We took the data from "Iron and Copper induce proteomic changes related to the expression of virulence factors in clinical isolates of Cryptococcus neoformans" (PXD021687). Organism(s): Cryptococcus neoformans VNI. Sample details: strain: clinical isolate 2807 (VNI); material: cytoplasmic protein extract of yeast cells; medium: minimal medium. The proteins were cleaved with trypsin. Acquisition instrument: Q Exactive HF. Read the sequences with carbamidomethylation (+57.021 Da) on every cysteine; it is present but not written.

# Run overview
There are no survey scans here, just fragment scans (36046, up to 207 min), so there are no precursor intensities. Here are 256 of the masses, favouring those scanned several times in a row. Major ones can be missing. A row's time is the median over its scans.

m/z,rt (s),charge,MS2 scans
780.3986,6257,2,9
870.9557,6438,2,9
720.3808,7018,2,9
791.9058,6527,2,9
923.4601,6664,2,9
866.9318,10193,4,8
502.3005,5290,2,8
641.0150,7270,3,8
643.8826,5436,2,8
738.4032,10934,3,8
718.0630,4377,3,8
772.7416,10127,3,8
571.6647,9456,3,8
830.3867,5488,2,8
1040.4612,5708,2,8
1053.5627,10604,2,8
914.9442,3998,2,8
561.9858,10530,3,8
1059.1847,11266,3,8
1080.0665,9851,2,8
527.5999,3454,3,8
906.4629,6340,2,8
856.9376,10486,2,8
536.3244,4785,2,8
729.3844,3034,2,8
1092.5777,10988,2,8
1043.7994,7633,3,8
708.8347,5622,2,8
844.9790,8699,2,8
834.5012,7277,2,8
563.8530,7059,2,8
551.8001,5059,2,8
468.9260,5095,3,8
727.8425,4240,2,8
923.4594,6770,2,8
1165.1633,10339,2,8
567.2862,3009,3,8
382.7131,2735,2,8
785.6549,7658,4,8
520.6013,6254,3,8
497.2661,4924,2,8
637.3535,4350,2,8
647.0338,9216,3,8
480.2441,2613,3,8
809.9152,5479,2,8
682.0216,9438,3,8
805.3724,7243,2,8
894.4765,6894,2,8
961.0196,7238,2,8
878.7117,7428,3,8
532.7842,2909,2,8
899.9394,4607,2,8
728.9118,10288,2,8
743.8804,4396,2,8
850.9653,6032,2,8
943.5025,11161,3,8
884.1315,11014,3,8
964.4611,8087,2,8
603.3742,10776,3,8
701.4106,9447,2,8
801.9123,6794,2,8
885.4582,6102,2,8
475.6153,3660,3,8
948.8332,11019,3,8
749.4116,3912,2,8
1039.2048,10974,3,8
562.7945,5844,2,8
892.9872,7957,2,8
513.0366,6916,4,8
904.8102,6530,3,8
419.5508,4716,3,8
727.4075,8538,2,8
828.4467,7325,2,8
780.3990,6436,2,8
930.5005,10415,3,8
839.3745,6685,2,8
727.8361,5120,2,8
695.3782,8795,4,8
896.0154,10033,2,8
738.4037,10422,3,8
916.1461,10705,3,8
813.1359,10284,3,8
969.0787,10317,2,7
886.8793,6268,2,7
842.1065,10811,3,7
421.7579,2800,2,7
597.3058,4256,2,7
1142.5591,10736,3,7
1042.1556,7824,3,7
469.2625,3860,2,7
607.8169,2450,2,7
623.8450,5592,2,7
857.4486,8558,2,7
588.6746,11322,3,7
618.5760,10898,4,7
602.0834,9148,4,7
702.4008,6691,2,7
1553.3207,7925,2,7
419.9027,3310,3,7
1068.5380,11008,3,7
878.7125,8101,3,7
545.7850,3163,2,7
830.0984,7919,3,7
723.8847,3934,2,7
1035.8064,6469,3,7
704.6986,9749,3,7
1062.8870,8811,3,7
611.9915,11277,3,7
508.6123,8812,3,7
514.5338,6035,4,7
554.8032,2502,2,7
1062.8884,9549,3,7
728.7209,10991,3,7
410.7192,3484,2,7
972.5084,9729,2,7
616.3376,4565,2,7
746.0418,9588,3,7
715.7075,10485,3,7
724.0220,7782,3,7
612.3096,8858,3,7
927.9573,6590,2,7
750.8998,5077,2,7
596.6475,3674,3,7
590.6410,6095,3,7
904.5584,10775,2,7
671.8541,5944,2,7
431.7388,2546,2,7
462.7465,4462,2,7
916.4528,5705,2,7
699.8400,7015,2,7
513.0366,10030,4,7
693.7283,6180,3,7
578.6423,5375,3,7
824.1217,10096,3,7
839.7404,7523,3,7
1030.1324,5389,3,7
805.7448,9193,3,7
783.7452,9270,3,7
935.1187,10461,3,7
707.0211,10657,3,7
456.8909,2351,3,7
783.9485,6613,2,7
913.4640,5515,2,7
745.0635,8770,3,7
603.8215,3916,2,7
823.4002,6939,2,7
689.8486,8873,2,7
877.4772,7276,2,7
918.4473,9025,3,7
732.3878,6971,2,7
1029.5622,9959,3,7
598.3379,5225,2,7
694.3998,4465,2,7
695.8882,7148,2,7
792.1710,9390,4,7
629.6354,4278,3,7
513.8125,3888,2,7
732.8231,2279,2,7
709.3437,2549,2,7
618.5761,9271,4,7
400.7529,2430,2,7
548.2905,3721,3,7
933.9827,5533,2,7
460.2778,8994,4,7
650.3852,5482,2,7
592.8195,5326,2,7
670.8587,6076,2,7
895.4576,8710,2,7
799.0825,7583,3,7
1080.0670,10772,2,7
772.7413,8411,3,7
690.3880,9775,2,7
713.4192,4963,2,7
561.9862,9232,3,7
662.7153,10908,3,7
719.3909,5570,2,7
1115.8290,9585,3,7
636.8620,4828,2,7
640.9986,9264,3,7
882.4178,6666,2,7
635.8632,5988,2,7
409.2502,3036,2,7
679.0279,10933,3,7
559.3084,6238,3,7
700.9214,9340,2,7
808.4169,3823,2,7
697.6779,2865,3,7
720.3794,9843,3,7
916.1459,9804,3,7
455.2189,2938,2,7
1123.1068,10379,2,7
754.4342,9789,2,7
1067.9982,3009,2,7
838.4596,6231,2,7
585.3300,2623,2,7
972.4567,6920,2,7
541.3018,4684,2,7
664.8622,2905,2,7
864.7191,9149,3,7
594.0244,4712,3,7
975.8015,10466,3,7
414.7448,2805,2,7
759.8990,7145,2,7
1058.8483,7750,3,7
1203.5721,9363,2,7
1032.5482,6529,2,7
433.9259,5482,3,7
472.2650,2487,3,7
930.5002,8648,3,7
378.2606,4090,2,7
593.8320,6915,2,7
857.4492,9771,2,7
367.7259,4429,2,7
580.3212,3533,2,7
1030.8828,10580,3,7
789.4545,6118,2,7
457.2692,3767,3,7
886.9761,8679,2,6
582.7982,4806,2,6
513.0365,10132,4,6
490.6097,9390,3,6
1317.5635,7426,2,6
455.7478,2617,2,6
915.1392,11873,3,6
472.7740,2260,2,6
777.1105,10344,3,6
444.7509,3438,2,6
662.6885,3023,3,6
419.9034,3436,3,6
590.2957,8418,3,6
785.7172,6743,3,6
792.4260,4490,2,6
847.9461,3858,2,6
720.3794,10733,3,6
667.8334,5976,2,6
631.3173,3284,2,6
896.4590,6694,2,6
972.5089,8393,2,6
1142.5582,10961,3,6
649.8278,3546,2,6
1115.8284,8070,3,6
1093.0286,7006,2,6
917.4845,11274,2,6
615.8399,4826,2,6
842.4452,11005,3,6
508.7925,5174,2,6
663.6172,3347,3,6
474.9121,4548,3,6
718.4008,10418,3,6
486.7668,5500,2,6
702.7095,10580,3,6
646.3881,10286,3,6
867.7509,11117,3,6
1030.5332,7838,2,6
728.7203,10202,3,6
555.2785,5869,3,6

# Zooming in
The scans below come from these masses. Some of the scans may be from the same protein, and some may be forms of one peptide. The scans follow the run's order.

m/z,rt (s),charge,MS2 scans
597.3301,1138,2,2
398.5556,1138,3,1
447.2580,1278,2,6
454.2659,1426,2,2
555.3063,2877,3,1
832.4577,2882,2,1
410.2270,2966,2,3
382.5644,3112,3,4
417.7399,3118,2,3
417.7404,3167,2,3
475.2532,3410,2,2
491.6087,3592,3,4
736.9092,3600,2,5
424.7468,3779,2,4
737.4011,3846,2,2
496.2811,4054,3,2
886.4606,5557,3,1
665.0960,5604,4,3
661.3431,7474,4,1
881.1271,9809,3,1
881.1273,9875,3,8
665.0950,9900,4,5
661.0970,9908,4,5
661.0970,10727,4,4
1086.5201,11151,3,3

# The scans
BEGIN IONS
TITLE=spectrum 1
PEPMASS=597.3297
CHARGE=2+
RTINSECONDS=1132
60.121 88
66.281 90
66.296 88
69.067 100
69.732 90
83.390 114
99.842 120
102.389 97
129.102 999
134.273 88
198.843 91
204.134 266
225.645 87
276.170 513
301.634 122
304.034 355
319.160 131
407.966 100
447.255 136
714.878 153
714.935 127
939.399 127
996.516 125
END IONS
Peak assignments: y(2) = 204.134, y(3) = 319.160, y(4) = 447.255, b(2) = 276.170, y(1)-H2O = 129.102
Peptide call: FKGSVEVKDGK (prob. 90%)

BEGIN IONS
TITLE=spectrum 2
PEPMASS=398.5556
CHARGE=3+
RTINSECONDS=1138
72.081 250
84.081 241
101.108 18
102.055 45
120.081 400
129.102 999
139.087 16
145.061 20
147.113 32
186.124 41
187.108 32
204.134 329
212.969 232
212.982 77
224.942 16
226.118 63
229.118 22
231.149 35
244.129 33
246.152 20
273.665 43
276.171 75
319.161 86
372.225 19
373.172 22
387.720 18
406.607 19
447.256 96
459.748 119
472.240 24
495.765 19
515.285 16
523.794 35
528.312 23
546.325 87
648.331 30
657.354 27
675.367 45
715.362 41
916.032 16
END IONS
Same neutral mass as scan 1, at another charge and at about the same time. Shared peaks include that scan's b(2), y(2), y(3) and y(4).
Peak assignments: y(1) = 147.113, y(2) = 204.134, y(3) = 319.161, y(4) = 447.256, y(5) = 546.325, y(5)++ = 273.665, y(6) = 675.367, y(7)++ = 387.720, y(9)++ = 459.748, y(10)++ = 523.794, b(2) = 276.171, b(6) = 648.331, b(9)++ = 495.765, y(1)-H2O = 129.102, y(2)-H2O = 186.124, y(2)-NH3 = 187.108, y(5)-H2O = 528.312, y(6)-H2O = 657.354, y(10)-NH3++ = 515.285, internal GS = 145.061, internal VE = 229.118, internal KD = 244.129, internal KGSV = 372.225, internal GSVE = 373.172, internal EVKD = 472.240, imm(V) = 72.081, imm(K-NH3) = 84.081, imm(K) = 101.108, imm(E) = 102.055, imm(F) = 120.081
Peptide call: FKGSVEVKDGK (prob. 99%)

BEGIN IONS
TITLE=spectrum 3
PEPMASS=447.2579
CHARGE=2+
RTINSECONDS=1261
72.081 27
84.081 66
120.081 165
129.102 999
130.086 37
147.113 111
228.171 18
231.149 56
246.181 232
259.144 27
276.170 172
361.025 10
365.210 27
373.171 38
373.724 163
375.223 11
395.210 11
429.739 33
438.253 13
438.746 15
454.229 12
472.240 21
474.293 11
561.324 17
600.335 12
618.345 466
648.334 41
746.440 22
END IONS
Relative to scan 2, the neutral mass is about 300.14 Da lighter. Shared peaks include scan 2's b(2), b(6) and y(1). Shifted by that mass, divided by the ion's charge: scan 2's y(5) to 246.181 (y(2) here), y(6) to 375.223 (y(3) here), y(10)++ to 373.724 (y(7)++ here).
Peak assignments: y(1) = 147.113, y(2) = 246.181, y(3) = 375.223, y(4) = 474.293, y(5) = 561.324, y(6) = 618.345, y(7) = 746.440, y(7)++ = 373.724, b(2) = 276.170, b(6) = 648.334, y(1)-H2O = 129.102, y(1)-NH3 = 130.086, y(2)-H2O = 228.171, y(6)-H2O = 600.335, y(7)-NH3++ = 365.210, b(2)-NH3 = 259.144, parent-H2O++ = 438.253, parent-NH3++ = 438.746, internal GSVE = 373.171, imm(V) = 72.081, imm(K-NH3) = 84.081, imm(F) = 120.081
Peptide call: FKGSVEVK (prob. 99%)

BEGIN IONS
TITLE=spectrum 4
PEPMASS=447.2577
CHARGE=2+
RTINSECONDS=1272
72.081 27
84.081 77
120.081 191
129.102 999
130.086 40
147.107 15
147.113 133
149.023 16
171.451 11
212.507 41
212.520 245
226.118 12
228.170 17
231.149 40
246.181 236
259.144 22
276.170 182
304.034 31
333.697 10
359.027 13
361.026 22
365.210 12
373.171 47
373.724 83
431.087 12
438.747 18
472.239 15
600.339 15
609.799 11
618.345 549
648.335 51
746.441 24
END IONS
The same precursor as scan 3 and at about the same time. The peaks in common include scan 3's b(2), b(6), y(1), y(2), y(6), y(7) and y(7)++.
Peak assignments: y(1) = 147.113, y(2) = 246.181, y(6) = 618.345, y(7) = 746.441, y(7)++ = 373.724, b(2) = 276.170, b(6) = 648.335, y(1)-H2O = 129.102, y(1)-NH3 = 130.086, y(2)-H2O = 228.170, y(6)-H2O = 600.339, y(7)-NH3++ = 365.210, b(2)-NH3 = 259.144, parent-NH3++ = 438.747, internal GSVE = 373.171, imm(V) = 72.081, imm(K-NH3) = 84.081, imm(F) = 120.081
Peptide call: FKGSVEVK (prob. 99%)

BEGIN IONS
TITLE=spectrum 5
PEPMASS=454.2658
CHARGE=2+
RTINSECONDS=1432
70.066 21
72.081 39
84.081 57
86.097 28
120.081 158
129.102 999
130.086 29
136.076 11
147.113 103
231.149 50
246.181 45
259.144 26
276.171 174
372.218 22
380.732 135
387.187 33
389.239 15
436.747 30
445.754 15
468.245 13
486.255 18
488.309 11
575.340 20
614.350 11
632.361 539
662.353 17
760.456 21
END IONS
Compared with scan 3, the neutral mass is about 14.02 Da heavier. Shared peaks include that scan's b(2), y(1) and y(2). Shifted by that mass: scan 3's b(6) to 662.353, y(3) to 389.239, y(4) to 488.309, y(5) to 575.340, y(6) to 632.361.
Peak assignments: y(1) = 147.113, y(2) = 246.181, y(3) = 389.239, y(4) = 488.309, y(5) = 575.340, y(6) = 632.361, y(7) = 760.456, y(7)++ = 380.732, b(2) = 276.171, b(6) = 662.353, y(1)-H2O = 129.102, y(1)-NH3 = 130.086, y(6)-H2O = 614.350, b(2)-NH3 = 259.144, parent-NH3++ = 445.754, internal GSVE(+14.02) = 387.187, imm(V) = 72.081, imm(K-NH3) = 84.081, imm(F) = 120.081
Peptide call: FKGSVE(+14.02)VK (prob. 90%)

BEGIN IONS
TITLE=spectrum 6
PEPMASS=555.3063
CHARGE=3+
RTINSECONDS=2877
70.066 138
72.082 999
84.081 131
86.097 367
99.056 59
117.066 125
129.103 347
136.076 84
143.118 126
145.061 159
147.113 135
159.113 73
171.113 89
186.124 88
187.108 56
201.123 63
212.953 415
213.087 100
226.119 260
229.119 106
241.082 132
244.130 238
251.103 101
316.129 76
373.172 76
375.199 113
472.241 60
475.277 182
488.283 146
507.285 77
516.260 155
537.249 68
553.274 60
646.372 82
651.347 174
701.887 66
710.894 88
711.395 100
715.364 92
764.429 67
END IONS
Peak assignments: y(1) = 147.113, y(3) = 375.199, y(4) = 488.283, y(5) = 651.347, y(6) = 764.429, y(8)++ = 475.277, y(11)++ = 646.372, y(12)++ = 710.894, b(2) = 145.061, b(3) = 244.130, b(4) = 373.172, b(5) = 472.241, b(7) = 715.364, b(10)++ = 507.285, y(1)-H2O = 129.103, y(12)-H2O++ = 701.887, b(3)-H2O = 226.119, a(2) = 117.066, internal SV-CO = 159.113, internal GK = 186.124, internal SV = 187.108, internal VE-CO = 201.123, internal VE = 229.119, imm(V) = 72.082, imm(K-NH3) = 84.081, imm(L/I) = 86.097, imm(Y) = 136.076, y(12)++ M+1 = 711.395
Peptide call: GSVEVKDGKLYINNK (prob. 99%)

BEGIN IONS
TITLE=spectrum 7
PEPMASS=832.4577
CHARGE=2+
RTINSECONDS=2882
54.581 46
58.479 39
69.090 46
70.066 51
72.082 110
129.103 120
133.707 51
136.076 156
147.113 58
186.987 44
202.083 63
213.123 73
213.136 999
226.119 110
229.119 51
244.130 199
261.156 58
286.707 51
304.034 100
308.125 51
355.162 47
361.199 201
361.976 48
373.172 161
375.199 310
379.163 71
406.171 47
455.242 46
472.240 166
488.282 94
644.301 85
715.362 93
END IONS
Same neutral mass as scan 6, at another charge and at about the same time. Shared peaks include scan 6's b(3), b(4), b(5), b(7), y(1), y(3) and y(4).
Peak assignments: y(1) = 147.113, y(2) = 261.156, y(3) = 375.199, y(4) = 488.282, b(3) = 244.130, b(4) = 373.172, b(5) = 472.240, b(7) = 715.362, y(1)-H2O = 129.103, b(3)-H2O = 226.119, b(4)-H2O = 355.162, internal VE = 229.119, imm(V) = 72.082, imm(Y) = 136.076
Peptide call: GSVEVKDGKLYINNK (prob. 99%)

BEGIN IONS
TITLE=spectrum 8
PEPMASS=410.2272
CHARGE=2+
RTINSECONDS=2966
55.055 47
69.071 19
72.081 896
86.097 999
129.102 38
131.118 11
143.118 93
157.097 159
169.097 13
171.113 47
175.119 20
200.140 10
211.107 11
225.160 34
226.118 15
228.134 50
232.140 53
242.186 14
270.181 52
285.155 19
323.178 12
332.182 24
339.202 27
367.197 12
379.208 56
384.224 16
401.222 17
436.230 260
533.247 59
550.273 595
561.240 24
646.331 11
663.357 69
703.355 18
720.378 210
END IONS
Peak assignments: y(1) = 175.119, y(2) = 232.140, y(3) = 379.208, y(4) = 436.230, y(5) = 550.273, y(6) = 663.357, y(6)++ = 332.182, y(7) = 720.378, b(2) = 157.097, b(3) = 270.181, b(4) = 384.224, y(5)-NH3 = 533.247, y(6)-NH3 = 646.331, y(7)-NH3 = 703.355, b(4)-NH3 = 367.197, a(2) = 129.102, a(3) = 242.186, parent-H2O++ = 401.222, internal GI-CO = 143.118, internal GI = 171.113, internal IN-CO = 200.140, internal IN = 228.134, internal GIN = 285.155, imm(V) = 72.081, imm(L/I) = 86.097
Peptide call: VGINGFGR (prob. 99%)

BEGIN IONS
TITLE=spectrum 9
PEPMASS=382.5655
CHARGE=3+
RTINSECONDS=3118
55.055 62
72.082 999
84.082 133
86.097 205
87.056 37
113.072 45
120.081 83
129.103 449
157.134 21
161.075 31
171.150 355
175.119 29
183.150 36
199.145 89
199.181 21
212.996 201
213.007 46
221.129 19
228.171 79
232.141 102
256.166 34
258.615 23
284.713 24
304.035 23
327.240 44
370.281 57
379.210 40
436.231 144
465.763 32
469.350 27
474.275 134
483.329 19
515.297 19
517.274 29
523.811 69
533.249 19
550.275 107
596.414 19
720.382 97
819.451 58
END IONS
Compared with scan 8, the neutral mass is about 326.23 Da heavier. Recurring here: that scan's y(1), y(2), y(3), y(4), y(5) and y(7). Moved by the same mass: that scan's b(2) to 483.329 (b(5) here), b(3) to 596.414 (b(6) here).
Peak assignments: y(1) = 175.119, y(2) = 232.141, y(3) = 379.210, y(4) = 436.231, y(5) = 550.275, y(7) = 720.382, y(8) = 819.451, y(9)++ = 474.275, y(10)++ = 523.811, b(2) = 199.145, b(3) = 327.240, b(5) = 483.329, b(6) = 596.414, y(5)-NH3 = 533.249, y(9)-NH3++ = 465.763, y(10)-NH3++ = 515.297, a(2) = 171.150, internal VK = 228.171, imm(V) = 72.082, imm(K-NH3) = 84.082, imm(L/I) = 86.097, imm(N) = 87.056, imm(F) = 120.081
Peptide call: VVKVGINGFGR (prob. 99%)

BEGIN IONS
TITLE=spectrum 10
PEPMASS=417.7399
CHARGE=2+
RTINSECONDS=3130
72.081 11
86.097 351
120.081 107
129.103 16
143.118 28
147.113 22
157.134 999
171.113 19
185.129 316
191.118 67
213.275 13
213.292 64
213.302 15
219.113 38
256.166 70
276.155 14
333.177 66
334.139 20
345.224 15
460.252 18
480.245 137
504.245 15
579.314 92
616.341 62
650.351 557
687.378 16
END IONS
Peak assignments: y(1) = 147.113, y(2) = 276.155, y(3) = 333.177, y(4) = 480.245, y(5) = 579.314, y(6) = 650.351, b(2) = 185.129, b(3) = 256.166, y(1)-H2O = 129.103, a(2) = 157.134, internal AV-CO = 143.118, internal AV = 171.113, internal FGE = 334.139, imm(V) = 72.081, imm(L/I) = 86.097, imm(F) = 120.081
Peptide call: AIAVFGEK (prob. 99%)
Probable co-eluting peptide: FAGVDGIR/2 at m/z 417.72, with b(2) = 219.113, y(3) = 345.224, y(4) = 460.252, y(6) = 616.341, y(7) = 687.378

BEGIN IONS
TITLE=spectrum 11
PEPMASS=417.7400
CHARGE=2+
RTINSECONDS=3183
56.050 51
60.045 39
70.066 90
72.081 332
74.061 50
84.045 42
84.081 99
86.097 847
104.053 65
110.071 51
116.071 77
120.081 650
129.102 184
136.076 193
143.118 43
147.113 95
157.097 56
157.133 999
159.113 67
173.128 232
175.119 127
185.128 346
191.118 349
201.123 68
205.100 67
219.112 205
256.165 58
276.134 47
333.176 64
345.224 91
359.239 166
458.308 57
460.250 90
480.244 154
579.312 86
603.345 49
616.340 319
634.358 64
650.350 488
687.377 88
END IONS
Same precursor as scan 10. The peaks in common include scan 10's b(2), b(3), y(1), y(3), y(4), y(5) and y(6).
Peak assignments: y(1) = 147.113, y(3) = 333.176, y(4) = 480.244, y(5) = 579.312, y(6) = 650.350, b(2) = 185.128, b(3) = 256.165, y(1)-H2O = 129.102, a(2) = 157.133, imm(V) = 72.081, imm(E-H2O) = 84.045, imm(K-NH3) = 84.081, imm(L/I) = 86.097, imm(F) = 120.081
Peptide call: AIAVFGEK (prob. 99%)
Probable co-eluting peptide: FAGVDGIR/2 at m/z 417.73, with y(1) = 175.119, b(2) = 219.112, b(3) = 276.134, y(3) = 345.224, y(4) = 460.250, y(6) = 616.340, y(7) = 687.377

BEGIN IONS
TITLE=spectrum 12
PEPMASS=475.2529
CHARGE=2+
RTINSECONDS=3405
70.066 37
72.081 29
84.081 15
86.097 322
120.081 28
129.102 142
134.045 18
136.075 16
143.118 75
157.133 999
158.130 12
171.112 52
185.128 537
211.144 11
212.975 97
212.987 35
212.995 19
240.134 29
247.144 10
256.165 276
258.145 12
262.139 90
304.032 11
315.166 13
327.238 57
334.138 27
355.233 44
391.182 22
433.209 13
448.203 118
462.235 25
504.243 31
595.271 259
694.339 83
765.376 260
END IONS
Against scan 11, the neutral mass is about 115.03 Da heavier. Shared peaks include that scan's b(2) and b(3). Shifted by that mass: that scan's y(1) to 262.139 (y(2) here), y(3) to 448.203 (y(4) here), y(4) to 595.271 (y(5) here), y(5) to 694.339 (y(6) here), y(6) to 765.376 (y(7) here).
Peak assignments: y(1) = 134.045, y(2) = 262.139, y(3) = 391.182, y(4) = 448.203, y(5) = 595.271, y(6) = 694.339, y(7) = 765.376, b(2) = 185.128, b(3) = 256.165, b(4) = 355.233, a(2) = 157.133, a(4) = 327.238, internal AV-CO = 143.118, internal AV = 171.112, internal EK-H2O = 240.134, internal VF = 247.144, internal EK = 258.145, internal GEK = 315.166, internal FGE = 334.138, internal VFGE = 433.209, internal FGEK = 462.235, imm(V) = 72.081, imm(K-NH3) = 84.081, imm(L/I) = 86.097, imm(F) = 120.081
Peptide call: AIAVFGEKD (prob. 99%)

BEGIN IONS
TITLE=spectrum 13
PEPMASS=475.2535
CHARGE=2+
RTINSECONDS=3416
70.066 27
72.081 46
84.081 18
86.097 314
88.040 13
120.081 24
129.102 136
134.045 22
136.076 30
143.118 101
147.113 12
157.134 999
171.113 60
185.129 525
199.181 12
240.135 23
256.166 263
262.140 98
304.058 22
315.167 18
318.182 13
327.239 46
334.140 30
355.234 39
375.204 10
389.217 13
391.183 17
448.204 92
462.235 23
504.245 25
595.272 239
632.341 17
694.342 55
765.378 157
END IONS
The same precursor as scan 12 and at about the same time. Recurring here: scan 12's b(4), y(1), y(2), y(3), y(4), y(5), y(6) and y(7).
Peak assignments: y(1) = 134.045, y(2) = 262.140, y(3) = 391.183, y(4) = 448.204, y(5) = 595.272, y(6) = 694.342, y(7) = 765.378, b(2) = 185.129, b(3) = 256.166, b(4) = 355.234, a(2) = 157.134, a(4) = 327.239, internal AV-CO = 143.118, internal AV = 171.113, internal GEK = 315.167, internal AVF = 318.182, internal FGE = 334.140, internal AVFG = 375.204, internal FGEK = 462.235, imm(V) = 72.081, imm(K-NH3) = 84.081, imm(L/I) = 86.097, imm(D) = 88.040, imm(F) = 120.081
Peptide call: AIAVFGEKD (prob. 99%)

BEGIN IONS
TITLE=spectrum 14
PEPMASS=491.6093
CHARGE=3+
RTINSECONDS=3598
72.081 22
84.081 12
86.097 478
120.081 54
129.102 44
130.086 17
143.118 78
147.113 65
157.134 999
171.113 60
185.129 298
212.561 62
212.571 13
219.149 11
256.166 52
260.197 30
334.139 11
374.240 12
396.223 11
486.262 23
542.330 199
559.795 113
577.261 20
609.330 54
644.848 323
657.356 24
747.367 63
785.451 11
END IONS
Compared with scan 13, this peptide measures about 523.31 Da heavier. Recurring here: scan 13's b(2) and b(3). Shifted by that mass: scan 13's y(1) to 657.356 (y(6) here), y(2) to 785.451 (y(7) here).
Peak assignments: y(1) = 147.113, y(2) = 260.197, y(3) = 374.240, y(5) = 542.330, y(6) = 657.356, y(7) = 785.451, y(9)++ = 486.262, y(10)++ = 559.795, y(11)++ = 609.330, y(12)++ = 644.848, b(2) = 185.129, b(3) = 256.166, y(1)-H2O = 129.102, y(1)-NH3 = 130.086, a(2) = 157.134, internal AV-CO = 143.118, internal AV = 171.113, internal FGE = 334.139, internal PANI = 396.223, imm(V) = 72.081, imm(K-NH3) = 84.081, imm(L/I) = 86.097, imm(F) = 120.081
Peptide call: AIAVFGEKDPANIK (prob. 99%)

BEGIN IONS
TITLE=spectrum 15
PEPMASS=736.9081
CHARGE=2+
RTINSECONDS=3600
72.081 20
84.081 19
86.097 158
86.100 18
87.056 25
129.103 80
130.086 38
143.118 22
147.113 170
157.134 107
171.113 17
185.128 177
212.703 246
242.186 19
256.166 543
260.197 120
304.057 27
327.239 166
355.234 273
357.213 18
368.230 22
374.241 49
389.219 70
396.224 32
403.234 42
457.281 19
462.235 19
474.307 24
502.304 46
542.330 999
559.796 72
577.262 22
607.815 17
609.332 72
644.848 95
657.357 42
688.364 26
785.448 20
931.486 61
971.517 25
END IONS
The same neutral mass as scan 14, in a different charge state and at about the same time. Shared peaks include scan 14's y(2), y(3), y(5), y(6), y(7), y(10)++, y(11)++ and y(12)++.
Peak assignments: y(1) = 147.113, y(2) = 260.197, y(3) = 374.241, y(5) = 542.330, y(6) = 657.357, y(7) = 785.448, y(9) = 971.517, y(10)++ = 559.796, y(11)++ = 609.332, y(12)++ = 644.848, b(2) = 185.128, b(3) = 256.166, b(4) = 355.234, b(5) = 502.304, b(7) = 688.364, b(9) = 931.486, y(1)-H2O = 129.103, y(1)-NH3 = 130.086, y(2)-H2O = 242.186, y(3)-NH3 = 357.213, a(2) = 157.134, a(4) = 327.239, a(5) = 474.307, internal AV-CO = 143.118, internal AV = 171.113, internal PANI = 396.224, internal FGEK = 462.235, imm(V) = 72.081, imm(K-NH3) = 84.081, imm(L/I) = 86.097, imm(N) = 87.056
Peptide call: AIAVFGEKDPANIK (prob. 99%)

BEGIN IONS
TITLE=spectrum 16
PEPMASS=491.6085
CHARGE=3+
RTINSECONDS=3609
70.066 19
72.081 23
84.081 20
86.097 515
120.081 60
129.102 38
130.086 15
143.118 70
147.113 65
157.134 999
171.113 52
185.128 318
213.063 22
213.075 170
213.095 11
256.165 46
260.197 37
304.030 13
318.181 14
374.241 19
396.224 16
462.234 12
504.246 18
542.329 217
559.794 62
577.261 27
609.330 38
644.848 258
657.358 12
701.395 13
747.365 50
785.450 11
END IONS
Same neutral mass as scan 15, at another charge and at about the same time. Shared peaks include that scan's y(2), y(3), y(5), y(6), y(7), y(10)++, y(11)++ and y(12)++.
Peak assignments: y(1) = 147.113, y(2) = 260.197, y(3) = 374.241, y(5) = 542.329, y(6) = 657.358, y(7) = 785.450, y(10)++ = 559.794, y(11)++ = 609.330, y(12)++ = 644.848, y(13)++ = 701.395, b(2) = 185.128, b(3) = 256.165, y(1)-H2O = 129.102, y(1)-NH3 = 130.086, a(2) = 157.134, internal AV-CO = 143.118, internal AV = 171.113, internal AVF = 318.181, internal PANI = 396.224, internal FGEK = 462.234, imm(P) = 70.066, imm(V) = 72.081, imm(K-NH3) = 84.081, imm(L/I) = 86.097, imm(F) = 120.081
Peptide call: AIAVFGEKDPANIK (prob. 99%)

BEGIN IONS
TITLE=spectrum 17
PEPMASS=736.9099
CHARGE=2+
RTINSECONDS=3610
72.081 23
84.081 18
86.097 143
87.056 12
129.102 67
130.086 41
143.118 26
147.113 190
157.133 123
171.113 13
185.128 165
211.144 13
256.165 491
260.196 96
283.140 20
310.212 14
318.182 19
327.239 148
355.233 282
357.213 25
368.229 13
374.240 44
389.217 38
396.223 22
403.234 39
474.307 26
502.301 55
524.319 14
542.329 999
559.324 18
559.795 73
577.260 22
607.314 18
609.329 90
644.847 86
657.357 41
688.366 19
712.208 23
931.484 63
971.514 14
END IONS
The same neutral mass as scan 14, in a different charge state and at about the same time. The peaks in common include that scan's y(1), y(2), y(3), y(5), y(6), y(10)++, y(11)++ and y(12)++.
Peak assignments: y(1) = 147.113, y(2) = 260.196, y(3) = 374.240, y(5) = 542.329, y(6) = 657.357, y(9) = 971.514, y(10)++ = 559.795, y(11)++ = 609.329, y(12)++ = 644.847, b(2) = 185.128, b(3) = 256.165, b(4) = 355.233, b(5) = 502.301, b(6) = 559.324, b(7) = 688.366, b(9) = 931.484, b(12)++ = 607.314, y(1)-H2O = 129.102, y(1)-NH3 = 130.086, y(3)-NH3 = 357.213, a(2) = 157.133, a(4) = 327.239, a(5) = 474.307, internal AV-CO = 143.118, internal AV = 171.113, internal PAN = 283.140, internal AVF = 318.182, internal PANI = 396.223, imm(V) = 72.081, imm(K-NH3) = 84.081, imm(L/I) = 86.097, imm(N) = 87.056
Peptide call: AIAVFGEKDPANIK (prob. 99%)

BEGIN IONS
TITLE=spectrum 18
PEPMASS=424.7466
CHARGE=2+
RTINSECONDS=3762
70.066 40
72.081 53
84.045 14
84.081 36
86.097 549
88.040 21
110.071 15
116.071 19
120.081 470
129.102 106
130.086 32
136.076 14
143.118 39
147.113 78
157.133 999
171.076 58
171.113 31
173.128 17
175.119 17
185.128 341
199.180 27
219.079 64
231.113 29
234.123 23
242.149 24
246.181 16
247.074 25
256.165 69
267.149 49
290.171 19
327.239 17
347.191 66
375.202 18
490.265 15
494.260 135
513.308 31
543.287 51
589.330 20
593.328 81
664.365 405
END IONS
Compared with scan 11, the neutral mass is about 14.01 Da heavier. Recurring here: that scan's b(2), b(3) and y(1). Moved by the same mass: scan 11's y(3) to 347.191, y(4) to 494.260, y(5) to 593.328, y(6) to 664.365.
Peak assignments: y(1) = 147.113, y(2) = 290.171, y(3) = 347.191, y(4) = 494.260, y(5) = 593.328, y(6) = 664.365, b(2) = 185.128, b(3) = 256.165, y(1)-H2O = 129.102, y(1)-NH3 = 130.086, a(2) = 157.133, internal AV-CO = 143.118, internal AV = 171.113, internal AVFG = 375.202, imm(V) = 72.081, imm(K-NH3) = 84.081, imm(L/I) = 86.097, imm(F) = 120.081
Peptide call: AIAVFGE(+14.02)K (prob. 90%)

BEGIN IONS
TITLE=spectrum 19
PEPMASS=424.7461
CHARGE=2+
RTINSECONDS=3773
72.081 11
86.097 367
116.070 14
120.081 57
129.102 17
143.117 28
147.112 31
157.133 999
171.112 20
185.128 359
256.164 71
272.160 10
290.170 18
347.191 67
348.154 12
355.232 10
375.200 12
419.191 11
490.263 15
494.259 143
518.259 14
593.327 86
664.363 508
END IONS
The same precursor as scan 18 and at about the same time. Shared peaks include scan 18's b(2), b(3), y(1), y(2), y(3), y(4), y(5) and y(6).
Peak assignments: y(1) = 147.112, y(2) = 290.170, y(3) = 347.191, y(4) = 494.259, y(5) = 593.327, y(6) = 664.363, b(2) = 185.128, b(3) = 256.164, b(4) = 355.232, y(1)-H2O = 129.102, y(2)-H2O = 272.160, a(2) = 157.133, internal AV-CO = 143.117, internal AV = 171.112, internal FGE(+14.02) = 348.154, internal AVFG = 375.200, imm(V) = 72.081, imm(L/I) = 86.097, imm(F) = 120.081
Peptide call: AIAVFGE(+14.02)K (prob. 90%)

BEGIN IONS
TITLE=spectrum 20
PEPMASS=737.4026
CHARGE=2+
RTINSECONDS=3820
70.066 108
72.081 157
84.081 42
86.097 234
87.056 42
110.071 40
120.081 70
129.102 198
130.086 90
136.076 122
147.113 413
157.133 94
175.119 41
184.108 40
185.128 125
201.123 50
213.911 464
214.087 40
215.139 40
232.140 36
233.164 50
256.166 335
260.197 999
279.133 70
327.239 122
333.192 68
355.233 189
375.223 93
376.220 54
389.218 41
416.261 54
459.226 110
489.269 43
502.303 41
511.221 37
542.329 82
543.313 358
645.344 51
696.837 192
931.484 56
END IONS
Compared with scan 14, this peptide measures about 0.98 Da heavier. The peaks in common include scan 14's b(2), b(3), y(1) and y(2). Moved by the same mass, divided by the ion's charge: that scan's y(3) to 375.223, y(5) to 543.313, y(12)++ to 645.344.
Peak assignments: y(1) = 147.113, y(2) = 260.197, y(3) = 375.223, y(5) = 543.313, y(12)++ = 645.344, b(2) = 185.128, b(3) = 256.166, b(4) = 355.233, b(5) = 502.303, b(9) = 931.484, y(1)-H2O = 129.102, y(1)-NH3 = 130.086, a(2) = 157.133, a(4) = 327.239, imm(P) = 70.066, imm(V) = 72.081, imm(K-NH3) = 84.081, imm(L/I) = 86.097, imm(F) = 120.081
Peptide call: AIAVFGEKDPAN(+0.98)IK (prob. 99%)

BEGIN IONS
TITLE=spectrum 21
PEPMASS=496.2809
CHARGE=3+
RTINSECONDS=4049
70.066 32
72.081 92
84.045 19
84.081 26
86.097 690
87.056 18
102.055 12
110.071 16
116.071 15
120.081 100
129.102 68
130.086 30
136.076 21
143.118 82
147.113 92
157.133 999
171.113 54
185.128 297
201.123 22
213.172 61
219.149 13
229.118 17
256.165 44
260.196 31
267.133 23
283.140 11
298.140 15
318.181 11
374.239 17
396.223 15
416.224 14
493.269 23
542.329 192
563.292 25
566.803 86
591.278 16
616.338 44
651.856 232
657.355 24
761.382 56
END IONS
Relative to scan 14, this peptide measures about 14.01 Da heavier. Recurring here: that scan's b(2), b(3), y(1), y(2), y(3), y(5) and y(6). Moved by the same mass, divided by the ion's charge: scan 14's y(9)++ to 493.269, y(10)++ to 566.803, y(11)++ to 616.338, y(12)++ to 651.856.
Peak assignments: y(1) = 147.113, y(2) = 260.196, y(3) = 374.239, y(5) = 542.329, y(6) = 657.355, y(9)++ = 493.269, y(10)++ = 566.803, y(11)++ = 616.338, y(12)++ = 651.856, b(2) = 185.128, b(3) = 256.165, y(1)-H2O = 129.102, y(1)-NH3 = 130.086, a(2) = 157.133, internal AV-CO = 143.118, internal AV = 171.113, internal PAN = 283.140, internal AVF = 318.181, internal PANI = 396.223, imm(P) = 70.066, imm(V) = 72.081, imm(K-NH3) = 84.081, imm(L/I) = 86.097, imm(N) = 87.056, imm(F) = 120.081
Peptide call: AIAVFGE(+14.02)KDPANIK (prob. 85%) / none of these (prob. 15%)

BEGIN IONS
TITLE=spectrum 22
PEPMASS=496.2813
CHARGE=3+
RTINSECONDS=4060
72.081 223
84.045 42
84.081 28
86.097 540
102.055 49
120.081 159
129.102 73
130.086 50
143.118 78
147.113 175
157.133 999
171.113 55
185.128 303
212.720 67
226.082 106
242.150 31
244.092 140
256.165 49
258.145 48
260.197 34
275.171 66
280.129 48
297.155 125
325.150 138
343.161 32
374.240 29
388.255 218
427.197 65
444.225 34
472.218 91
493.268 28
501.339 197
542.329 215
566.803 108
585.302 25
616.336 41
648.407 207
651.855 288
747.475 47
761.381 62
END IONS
The same precursor as scan 21 and at about the same time. Recurring here: scan 21's y(1), y(2), y(3), y(5), y(9)++, y(10)++, y(11)++ and y(12)++.
Peak assignments: y(1) = 147.113, y(2) = 260.197, y(3) = 374.240, y(5) = 542.329, y(9)++ = 493.268, y(10)++ = 566.803, y(11)++ = 616.336, y(12)++ = 651.855, b(2) = 185.128, b(3) = 256.165, y(1)-H2O = 129.102, y(1)-NH3 = 130.086, a(2) = 157.133, internal AV-CO = 143.118, internal AV = 171.113, imm(V) = 72.081, imm(K-NH3) = 84.081, imm(L/I) = 86.097, imm(F) = 120.081
Peptide call: AIAVFGE(+14.02)KDPANIK (prob. 75%) / AIAVFGEKD(+14.02)PANIK (prob. 5%) / none of these (prob. 20%)
The peaks do not settle the modification site.

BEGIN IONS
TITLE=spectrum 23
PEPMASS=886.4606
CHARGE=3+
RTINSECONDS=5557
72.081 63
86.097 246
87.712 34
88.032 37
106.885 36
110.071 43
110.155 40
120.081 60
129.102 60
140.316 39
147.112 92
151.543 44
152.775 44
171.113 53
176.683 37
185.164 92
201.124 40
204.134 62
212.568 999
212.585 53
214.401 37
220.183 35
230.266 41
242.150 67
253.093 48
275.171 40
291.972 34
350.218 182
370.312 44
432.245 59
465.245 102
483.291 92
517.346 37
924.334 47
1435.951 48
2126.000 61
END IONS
Peak assignments: y(1) = 147.112, y(2) = 275.171, b(3) = 350.218, b(4) = 465.245, y(1)-H2O = 129.102, a(2) = 185.164, imm(V) = 72.081, imm(L/I) = 86.097, imm(H) = 110.071, imm(F) = 120.081
Peptide call: VIHDNFTIIEGLM(+15.99)TTVHATTATQK (prob. 60%) / none of these (prob. 40%)

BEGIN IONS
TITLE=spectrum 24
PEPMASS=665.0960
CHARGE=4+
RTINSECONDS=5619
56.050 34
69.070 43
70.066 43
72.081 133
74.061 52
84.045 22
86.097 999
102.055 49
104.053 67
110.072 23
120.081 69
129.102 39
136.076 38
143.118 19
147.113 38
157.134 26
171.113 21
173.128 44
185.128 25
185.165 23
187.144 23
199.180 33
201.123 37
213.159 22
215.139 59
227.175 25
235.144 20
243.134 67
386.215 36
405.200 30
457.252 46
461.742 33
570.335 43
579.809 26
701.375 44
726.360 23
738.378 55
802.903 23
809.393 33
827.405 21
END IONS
Peak assignments: y(1) = 147.113, y(1)++ = 74.061, y(11)++ = 579.809, y(14)++ = 738.378, y(15)++ = 802.903, b(2) = 213.159, b(6) = 726.360, b(7) = 827.405, y(1)-H2O = 129.102, b(7)-H2O = 809.393, b(7)-H2O++ = 405.200, b(8)-H2O++ = 461.742, a(2) = 185.165, internal GL-CO = 143.118, internal GL = 171.113, internal TV-CO = 173.128, internal TI-CO = 187.144, internal II-CO = 199.180, internal TV = 201.123, internal TI = 215.139, internal II = 227.175, internal IE = 243.134, imm(V) = 72.081, imm(E-H2O) = 84.045, imm(L/I) = 86.097, imm(E) = 102.055, imm(M) = 104.053, imm(H) = 110.072, imm(F) = 120.081
Peptide call: VIHDNFTIIEGLM(+15.99)TTVHATTATQK (prob. 90%)

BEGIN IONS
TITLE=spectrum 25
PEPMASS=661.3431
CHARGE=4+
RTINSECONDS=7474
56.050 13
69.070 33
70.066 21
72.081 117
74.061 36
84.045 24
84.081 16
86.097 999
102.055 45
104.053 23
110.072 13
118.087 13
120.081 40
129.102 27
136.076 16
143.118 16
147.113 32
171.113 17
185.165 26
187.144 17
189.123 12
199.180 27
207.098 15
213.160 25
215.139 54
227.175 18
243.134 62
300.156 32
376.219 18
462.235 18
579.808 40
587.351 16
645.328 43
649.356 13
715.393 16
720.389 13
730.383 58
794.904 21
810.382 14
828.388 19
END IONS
Against scan 24, the neutral mass is about 15.01 Da lighter. Recurring here: that scan's b(2), y(1), y(1)++ and y(11)++.
Peak assignments: y(1) = 147.113, y(1)++ = 74.061, y(3) = 376.219, y(6) = 649.356, y(7) = 720.389, y(11)++ = 579.808, y(12)++ = 645.328, y(14)++ = 730.383, y(15)++ = 794.904, b(2) = 213.160, b(7) = 828.388, y(1)-H2O = 129.102, b(7)-H2O = 810.382, b(8)-H2O++ = 462.235, a(2) = 185.165, internal GL-CO = 143.118, internal GL = 171.113, internal TI-CO = 187.144, internal II-CO = 199.180, internal TI = 215.139, internal II = 227.175, internal IE = 243.134, internal IEG = 300.156, imm(V) = 72.081, imm(E-H2O) = 84.045, imm(K-NH3) = 84.081, imm(L/I) = 86.097, imm(E) = 102.055, imm(M) = 104.053, imm(H) = 110.072, imm(F) = 120.081
Peptide call: VIHDN(+0.98)FTIIEGLMTTVHATTATQK (prob. 80%) / none of these (prob. 20%)

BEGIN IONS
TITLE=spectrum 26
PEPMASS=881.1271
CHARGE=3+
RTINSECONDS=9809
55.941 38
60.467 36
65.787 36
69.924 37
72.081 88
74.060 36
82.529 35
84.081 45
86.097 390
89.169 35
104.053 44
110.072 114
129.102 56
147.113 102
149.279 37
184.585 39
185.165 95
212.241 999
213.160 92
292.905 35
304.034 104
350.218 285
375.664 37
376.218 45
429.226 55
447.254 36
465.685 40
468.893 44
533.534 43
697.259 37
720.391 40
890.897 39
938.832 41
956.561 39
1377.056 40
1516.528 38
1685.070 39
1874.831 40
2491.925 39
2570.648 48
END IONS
Against scan 24, the neutral mass is about 16.00 Da lighter. The peaks in common include scan 24's b(2), y(1) and y(1)++.
Peak assignments: y(1) = 147.113, y(1)++ = 74.060, y(3) = 376.218, y(4) = 447.254, y(7) = 720.391, y(8)++ = 429.226, b(2) = 213.160, b(3) = 350.218, y(1)-H2O = 129.102, a(2) = 185.165, imm(V) = 72.081, imm(K-NH3) = 84.081, imm(L/I) = 86.097, imm(M) = 104.053, imm(H) = 110.072
Peptide call: VIHDNFTIIEGLMTTVHATTATQK (prob. 90%)

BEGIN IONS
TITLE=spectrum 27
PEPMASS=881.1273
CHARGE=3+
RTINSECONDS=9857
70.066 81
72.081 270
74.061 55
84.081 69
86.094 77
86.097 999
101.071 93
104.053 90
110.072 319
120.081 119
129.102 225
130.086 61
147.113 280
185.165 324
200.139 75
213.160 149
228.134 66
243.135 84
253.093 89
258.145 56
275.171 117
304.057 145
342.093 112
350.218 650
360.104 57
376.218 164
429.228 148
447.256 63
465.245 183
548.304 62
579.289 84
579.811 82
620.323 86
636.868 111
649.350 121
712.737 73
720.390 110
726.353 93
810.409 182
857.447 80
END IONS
The same precursor as scan 26. The peaks in common include scan 26's b(2), b(3), y(1), y(1)++, y(3), y(4), y(7) and y(8)++.
Peak assignments: y(1) = 147.113, y(1)++ = 74.061, y(2) = 275.171, y(3) = 376.218, y(4) = 447.256, y(5) = 548.304, y(6) = 649.350, y(7) = 720.390, y(8) = 857.447, y(8)++ = 429.228, y(11)++ = 579.811, y(22)+++ = 810.409, b(2) = 213.160, b(3) = 350.218, b(4) = 465.245, b(5) = 579.289, b(6) = 726.353, b(11)++ = 620.323, y(1)-H2O = 129.102, y(1)-NH3 = 130.086, y(2)-NH3 = 258.145, a(2) = 185.165, internal IE = 243.135, internal HD = 253.093, imm(V) = 72.081, imm(K-NH3) = 84.081, imm(L/I) = 86.097, imm(Q) = 101.071, imm(M) = 104.053, imm(H) = 110.072, imm(F) = 120.081
Peptide call: VIHDNFTIIEGLMTTVHATTATQK (prob. 99%)

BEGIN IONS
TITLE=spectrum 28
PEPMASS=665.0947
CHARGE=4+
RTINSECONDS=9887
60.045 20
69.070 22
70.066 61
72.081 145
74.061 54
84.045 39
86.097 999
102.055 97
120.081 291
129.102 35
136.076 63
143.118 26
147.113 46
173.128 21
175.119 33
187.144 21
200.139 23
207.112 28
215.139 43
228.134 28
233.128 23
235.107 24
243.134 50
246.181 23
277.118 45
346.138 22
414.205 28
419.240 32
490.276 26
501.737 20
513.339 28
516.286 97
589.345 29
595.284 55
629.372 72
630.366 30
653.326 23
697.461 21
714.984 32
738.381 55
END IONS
The same precursor as scan 24, but 71 min later. The peaks in common include scan 24's y(1), y(1)++ and y(14)++.
Peak assignments: y(1) = 147.113, y(1)++ = 74.061, y(12)++ = 653.326, y(14)++ = 738.381, b(4)++ = 233.128, b(7)++ = 414.205, y(1)-H2O = 129.102, internal TI-CO = 187.144, internal TI = 215.139, internal IE = 243.134, imm(V) = 72.081, imm(E-H2O) = 84.045, imm(L/I) = 86.097, imm(E) = 102.055, imm(F) = 120.081
Peptide call: VIHDNFTIIEGLM(+15.99)TTVHATTATQK (prob. 60%) / none of these (prob. 40%)

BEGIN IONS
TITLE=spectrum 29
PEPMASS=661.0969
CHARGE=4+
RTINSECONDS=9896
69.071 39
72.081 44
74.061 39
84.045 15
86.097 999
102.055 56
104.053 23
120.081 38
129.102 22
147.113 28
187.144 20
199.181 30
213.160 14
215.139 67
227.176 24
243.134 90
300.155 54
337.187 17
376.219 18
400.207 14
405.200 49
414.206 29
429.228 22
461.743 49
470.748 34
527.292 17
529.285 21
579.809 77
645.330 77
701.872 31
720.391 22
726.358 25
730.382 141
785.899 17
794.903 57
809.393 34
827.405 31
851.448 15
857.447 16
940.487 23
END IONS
Same neutral mass as scan 26, in a different charge state. Shared peaks include scan 26's b(2), y(1), y(1)++, y(3), y(7) and y(8)++.
Peak assignments: y(1) = 147.113, y(1)++ = 74.061, y(3) = 376.219, y(7) = 720.391, y(8) = 857.447, y(8)++ = 429.228, y(10)++ = 529.285, y(11)++ = 579.809, y(12)++ = 645.330, y(13)++ = 701.872, y(14)++ = 730.382, y(15)++ = 794.903, y(16)++ = 851.448, b(2) = 213.160, b(6) = 726.358, b(7) = 827.405, b(7)++ = 414.206, b(8) = 940.487, b(8)++ = 470.748, b(9)++ = 527.292, y(1)-H2O = 129.102, y(15)-H2O++ = 785.899, b(7)-H2O = 809.393, b(7)-H2O++ = 405.200, b(8)-H2O++ = 461.743, internal TI-CO = 187.144, internal II-CO = 199.181, internal TI = 215.139, internal II = 227.176, internal IE = 243.134, internal IEG = 300.155, imm(V) = 72.081, imm(E-H2O) = 84.045, imm(L/I) = 86.097, imm(E) = 102.055, imm(M) = 104.053, imm(F) = 120.081
Peptide call: VIHDNFTIIEGLMTTVHATTATQK (prob. 99%)

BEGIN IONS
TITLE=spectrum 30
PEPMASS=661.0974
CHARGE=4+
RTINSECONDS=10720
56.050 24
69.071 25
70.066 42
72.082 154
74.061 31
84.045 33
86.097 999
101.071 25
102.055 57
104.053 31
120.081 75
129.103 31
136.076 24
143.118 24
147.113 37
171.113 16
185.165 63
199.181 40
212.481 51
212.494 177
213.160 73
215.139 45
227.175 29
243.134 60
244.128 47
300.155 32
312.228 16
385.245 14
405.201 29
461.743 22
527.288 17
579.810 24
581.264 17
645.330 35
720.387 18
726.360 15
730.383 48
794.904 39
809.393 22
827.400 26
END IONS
The same neutral mass as scan 27, in a different charge state, but 14 min later. Recurring here: that scan's b(2), b(6), y(1), y(1)++, y(7) and y(11)++.
Peak assignments: y(1) = 147.113, y(1)++ = 74.061, y(7) = 720.387, y(11)++ = 579.810, y(12)++ = 645.330, y(14)++ = 730.383, y(15)++ = 794.904, b(2) = 213.160, b(6) = 726.360, b(7) = 827.400, b(9)++ = 527.288, y(1)-H2O = 129.103, b(7)-H2O = 809.393, b(7)-H2O++ = 405.201, b(8)-H2O++ = 461.743, a(2) = 185.165, internal GL-CO = 143.118, internal GL = 171.113, internal II-CO = 199.181, internal TI = 215.139, internal II = 227.175, internal IE = 243.134, internal IEG = 300.155, imm(V) = 72.082, imm(E-H2O) = 84.045, imm(L/I) = 86.097, imm(Q) = 101.071, imm(E) = 102.055, imm(M) = 104.053, imm(F) = 120.081
Peptide call: VIHDNFTIIEGLMTTVHATTATQK (prob. 90%)

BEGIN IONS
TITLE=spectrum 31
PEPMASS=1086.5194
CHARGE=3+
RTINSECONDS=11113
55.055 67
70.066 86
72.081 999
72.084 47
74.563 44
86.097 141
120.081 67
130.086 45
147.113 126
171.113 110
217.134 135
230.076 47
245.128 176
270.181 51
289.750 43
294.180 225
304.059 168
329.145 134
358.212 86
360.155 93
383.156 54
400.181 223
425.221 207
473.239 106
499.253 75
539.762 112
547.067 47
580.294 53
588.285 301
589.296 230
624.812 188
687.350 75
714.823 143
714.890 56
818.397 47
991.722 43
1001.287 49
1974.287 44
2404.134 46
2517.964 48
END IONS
Peak assignments: y(1) = 147.113, y(2) = 294.180, y(3) = 425.221, y(4) = 588.285, y(5) = 687.350, y(6) = 818.397, b(10)++ = 539.762, b(11)++ = 589.296, b(12)++ = 624.812, y(1)-NH3 = 130.086, b(7)-H2O++ = 360.155, b(11)-H2O++ = 580.294, internal VA = 171.113, internal PF-CO = 217.134, internal ND = 230.076, internal PF = 245.128, internal VVA = 270.181, internal VND = 329.145, internal PFI = 358.212, internal AVND = 400.181, internal DPFI = 473.239, imm(P) = 70.066, imm(V) = 72.081, imm(L/I) = 86.097, imm(F) = 120.081
Peptide call: NAIEHGDLEVVAVNDPFIDLDYMVYMFK (prob. 90%)

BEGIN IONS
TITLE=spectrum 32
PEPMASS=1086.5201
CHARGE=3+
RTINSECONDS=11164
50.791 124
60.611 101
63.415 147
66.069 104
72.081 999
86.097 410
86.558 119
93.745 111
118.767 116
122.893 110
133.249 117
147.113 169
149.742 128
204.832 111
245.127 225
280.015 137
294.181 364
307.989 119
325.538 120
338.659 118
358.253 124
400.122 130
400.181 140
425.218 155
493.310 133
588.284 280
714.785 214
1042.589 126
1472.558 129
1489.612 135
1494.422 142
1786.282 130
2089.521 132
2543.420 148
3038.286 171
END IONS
The same precursor as scan 31. Shared peaks include that scan's y(1), y(2), y(3) and y(4).
Peak assignments: y(1) = 147.113, y(2) = 294.181, y(3) = 425.218, y(4) = 588.284, internal AVND = 400.181, imm(V) = 72.081, imm(L/I) = 86.097
Peptide call: NAIEHGDLEVVAVNDPFIDLDYMVYMFK (prob. 60%) / none of these (prob. 40%)

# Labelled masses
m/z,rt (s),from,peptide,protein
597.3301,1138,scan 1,FKGSVEVKDGK,Glyceraldehyde-3-phosphate dehydrogenase (J9VRH1)
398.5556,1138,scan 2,FKGSVEVKDGK,Glyceraldehyde-3-phosphate dehydrogenase (J9VRH1)
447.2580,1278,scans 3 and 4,FKGSVEVK,Glyceraldehyde-3-phosphate dehydrogenase (J9VRH1)
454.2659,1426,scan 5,FKGSVE(+14.02)VK,Glyceraldehyde-3-phosphate dehydrogenase (J9VRH1)
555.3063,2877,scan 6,GSVEVKDGKLYINNK,Glyceraldehyde-3-phosphate dehydrogenase (J9VRH1)
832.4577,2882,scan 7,GSVEVKDGKLYINNK,Glyceraldehyde-3-phosphate dehydrogenase (J9VRH1)
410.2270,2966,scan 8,VGINGFGR,Glyceraldehyde-3-phosphate dehydrogenase (J9VRH1)
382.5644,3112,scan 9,VVKVGINGFGR,Glyceraldehyde-3-phosphate dehydrogenase (J9VRH1)
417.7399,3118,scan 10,AIAVFGEK,Glyceraldehyde-3-phosphate dehydrogenase (J9VRH1)
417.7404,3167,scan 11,AIAVFGEK,Glyceraldehyde-3-phosphate dehydrogenase (J9VRH1)
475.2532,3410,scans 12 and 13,AIAVFGEKD,Glyceraldehyde-3-phosphate dehydrogenase (J9VRH1)
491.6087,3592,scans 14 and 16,AIAVFGEKDPANIK,Glyceraldehyde-3-phosphate dehydrogenase (J9VRH1)
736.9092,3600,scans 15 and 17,AIAVFGEKDPANIK,Glyceraldehyde-3-phosphate dehydrogenase (J9VRH1)
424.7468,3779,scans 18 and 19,AIAVFGE(+14.02)K,Glyceraldehyde-3-phosphate dehydrogenase (J9VRH1)
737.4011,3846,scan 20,AIAVFGEKDPAN(+0.98)IK,Glyceraldehyde-3-phosphate dehydrogenase (J9VRH1)
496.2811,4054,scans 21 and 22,AIAVFGE(+14.02)KDPANIK,Glyceraldehyde-3-phosphate dehydrogenase (J9VRH1)
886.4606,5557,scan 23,VIHDNFTIIEGLM(+15.99)TTVHATTATQK (uncertain),"Glyceraldehyde-3-phosphate dehydrogenase (J9VRH1), if the peptide is right"
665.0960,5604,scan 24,VIHDNFTIIEGLM(+15.99)TTVHATTATQK,Glyceraldehyde-3-phosphate dehydrogenase (J9VRH1)
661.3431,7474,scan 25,VIHDN(+0.98)FTIIEGLMTTVHATTATQK (uncertain),"Glyceraldehyde-3-phosphate dehydrogenase (J9VRH1), if the peptide is right"
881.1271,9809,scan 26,VIHDNFTIIEGLMTTVHATTATQK,Glyceraldehyde-3-phosphate dehydrogenase (J9VRH1)
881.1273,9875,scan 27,VIHDNFTIIEGLMTTVHATTATQK,Glyceraldehyde-3-phosphate dehydrogenase (J9VRH1)
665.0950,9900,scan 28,VIHDNFTIIEGLM(+15.99)TTVHATTATQK (uncertain),"Glyceraldehyde-3-phosphate dehydrogenase (J9VRH1), if the peptide is right"
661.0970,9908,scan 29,VIHDNFTIIEGLMTTVHATTATQK,Glyceraldehyde-3-phosphate dehydrogenase (J9VRH1)
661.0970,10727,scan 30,VIHDNFTIIEGLMTTVHATTATQK,Glyceraldehyde-3-phosphate dehydrogenase (J9VRH1)
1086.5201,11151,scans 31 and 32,NAIEHGDLEVVAVNDPFIDLDYMVYMFK,Glyceraldehyde-3-phosphate dehydrogenase (J9VRH1)

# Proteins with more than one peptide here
- Scans 1, 2, 3, 4, 5, 6, 7, 8, 9, 10, 11, 12, 13, 14, 15, 16, 17, 18, 19, 20, 21, 22, 24, 26, 27, 29, 30 and 31: 10 peptides of Glyceraldehyde-3-phosphate dehydrogenase (CNAG_06699, J9VRH1). These scans cover residues 2-12, 20-47, 55-85 and 162-185 of its 339 residues. Scans 23, 25, 28 and 32 may belong here too.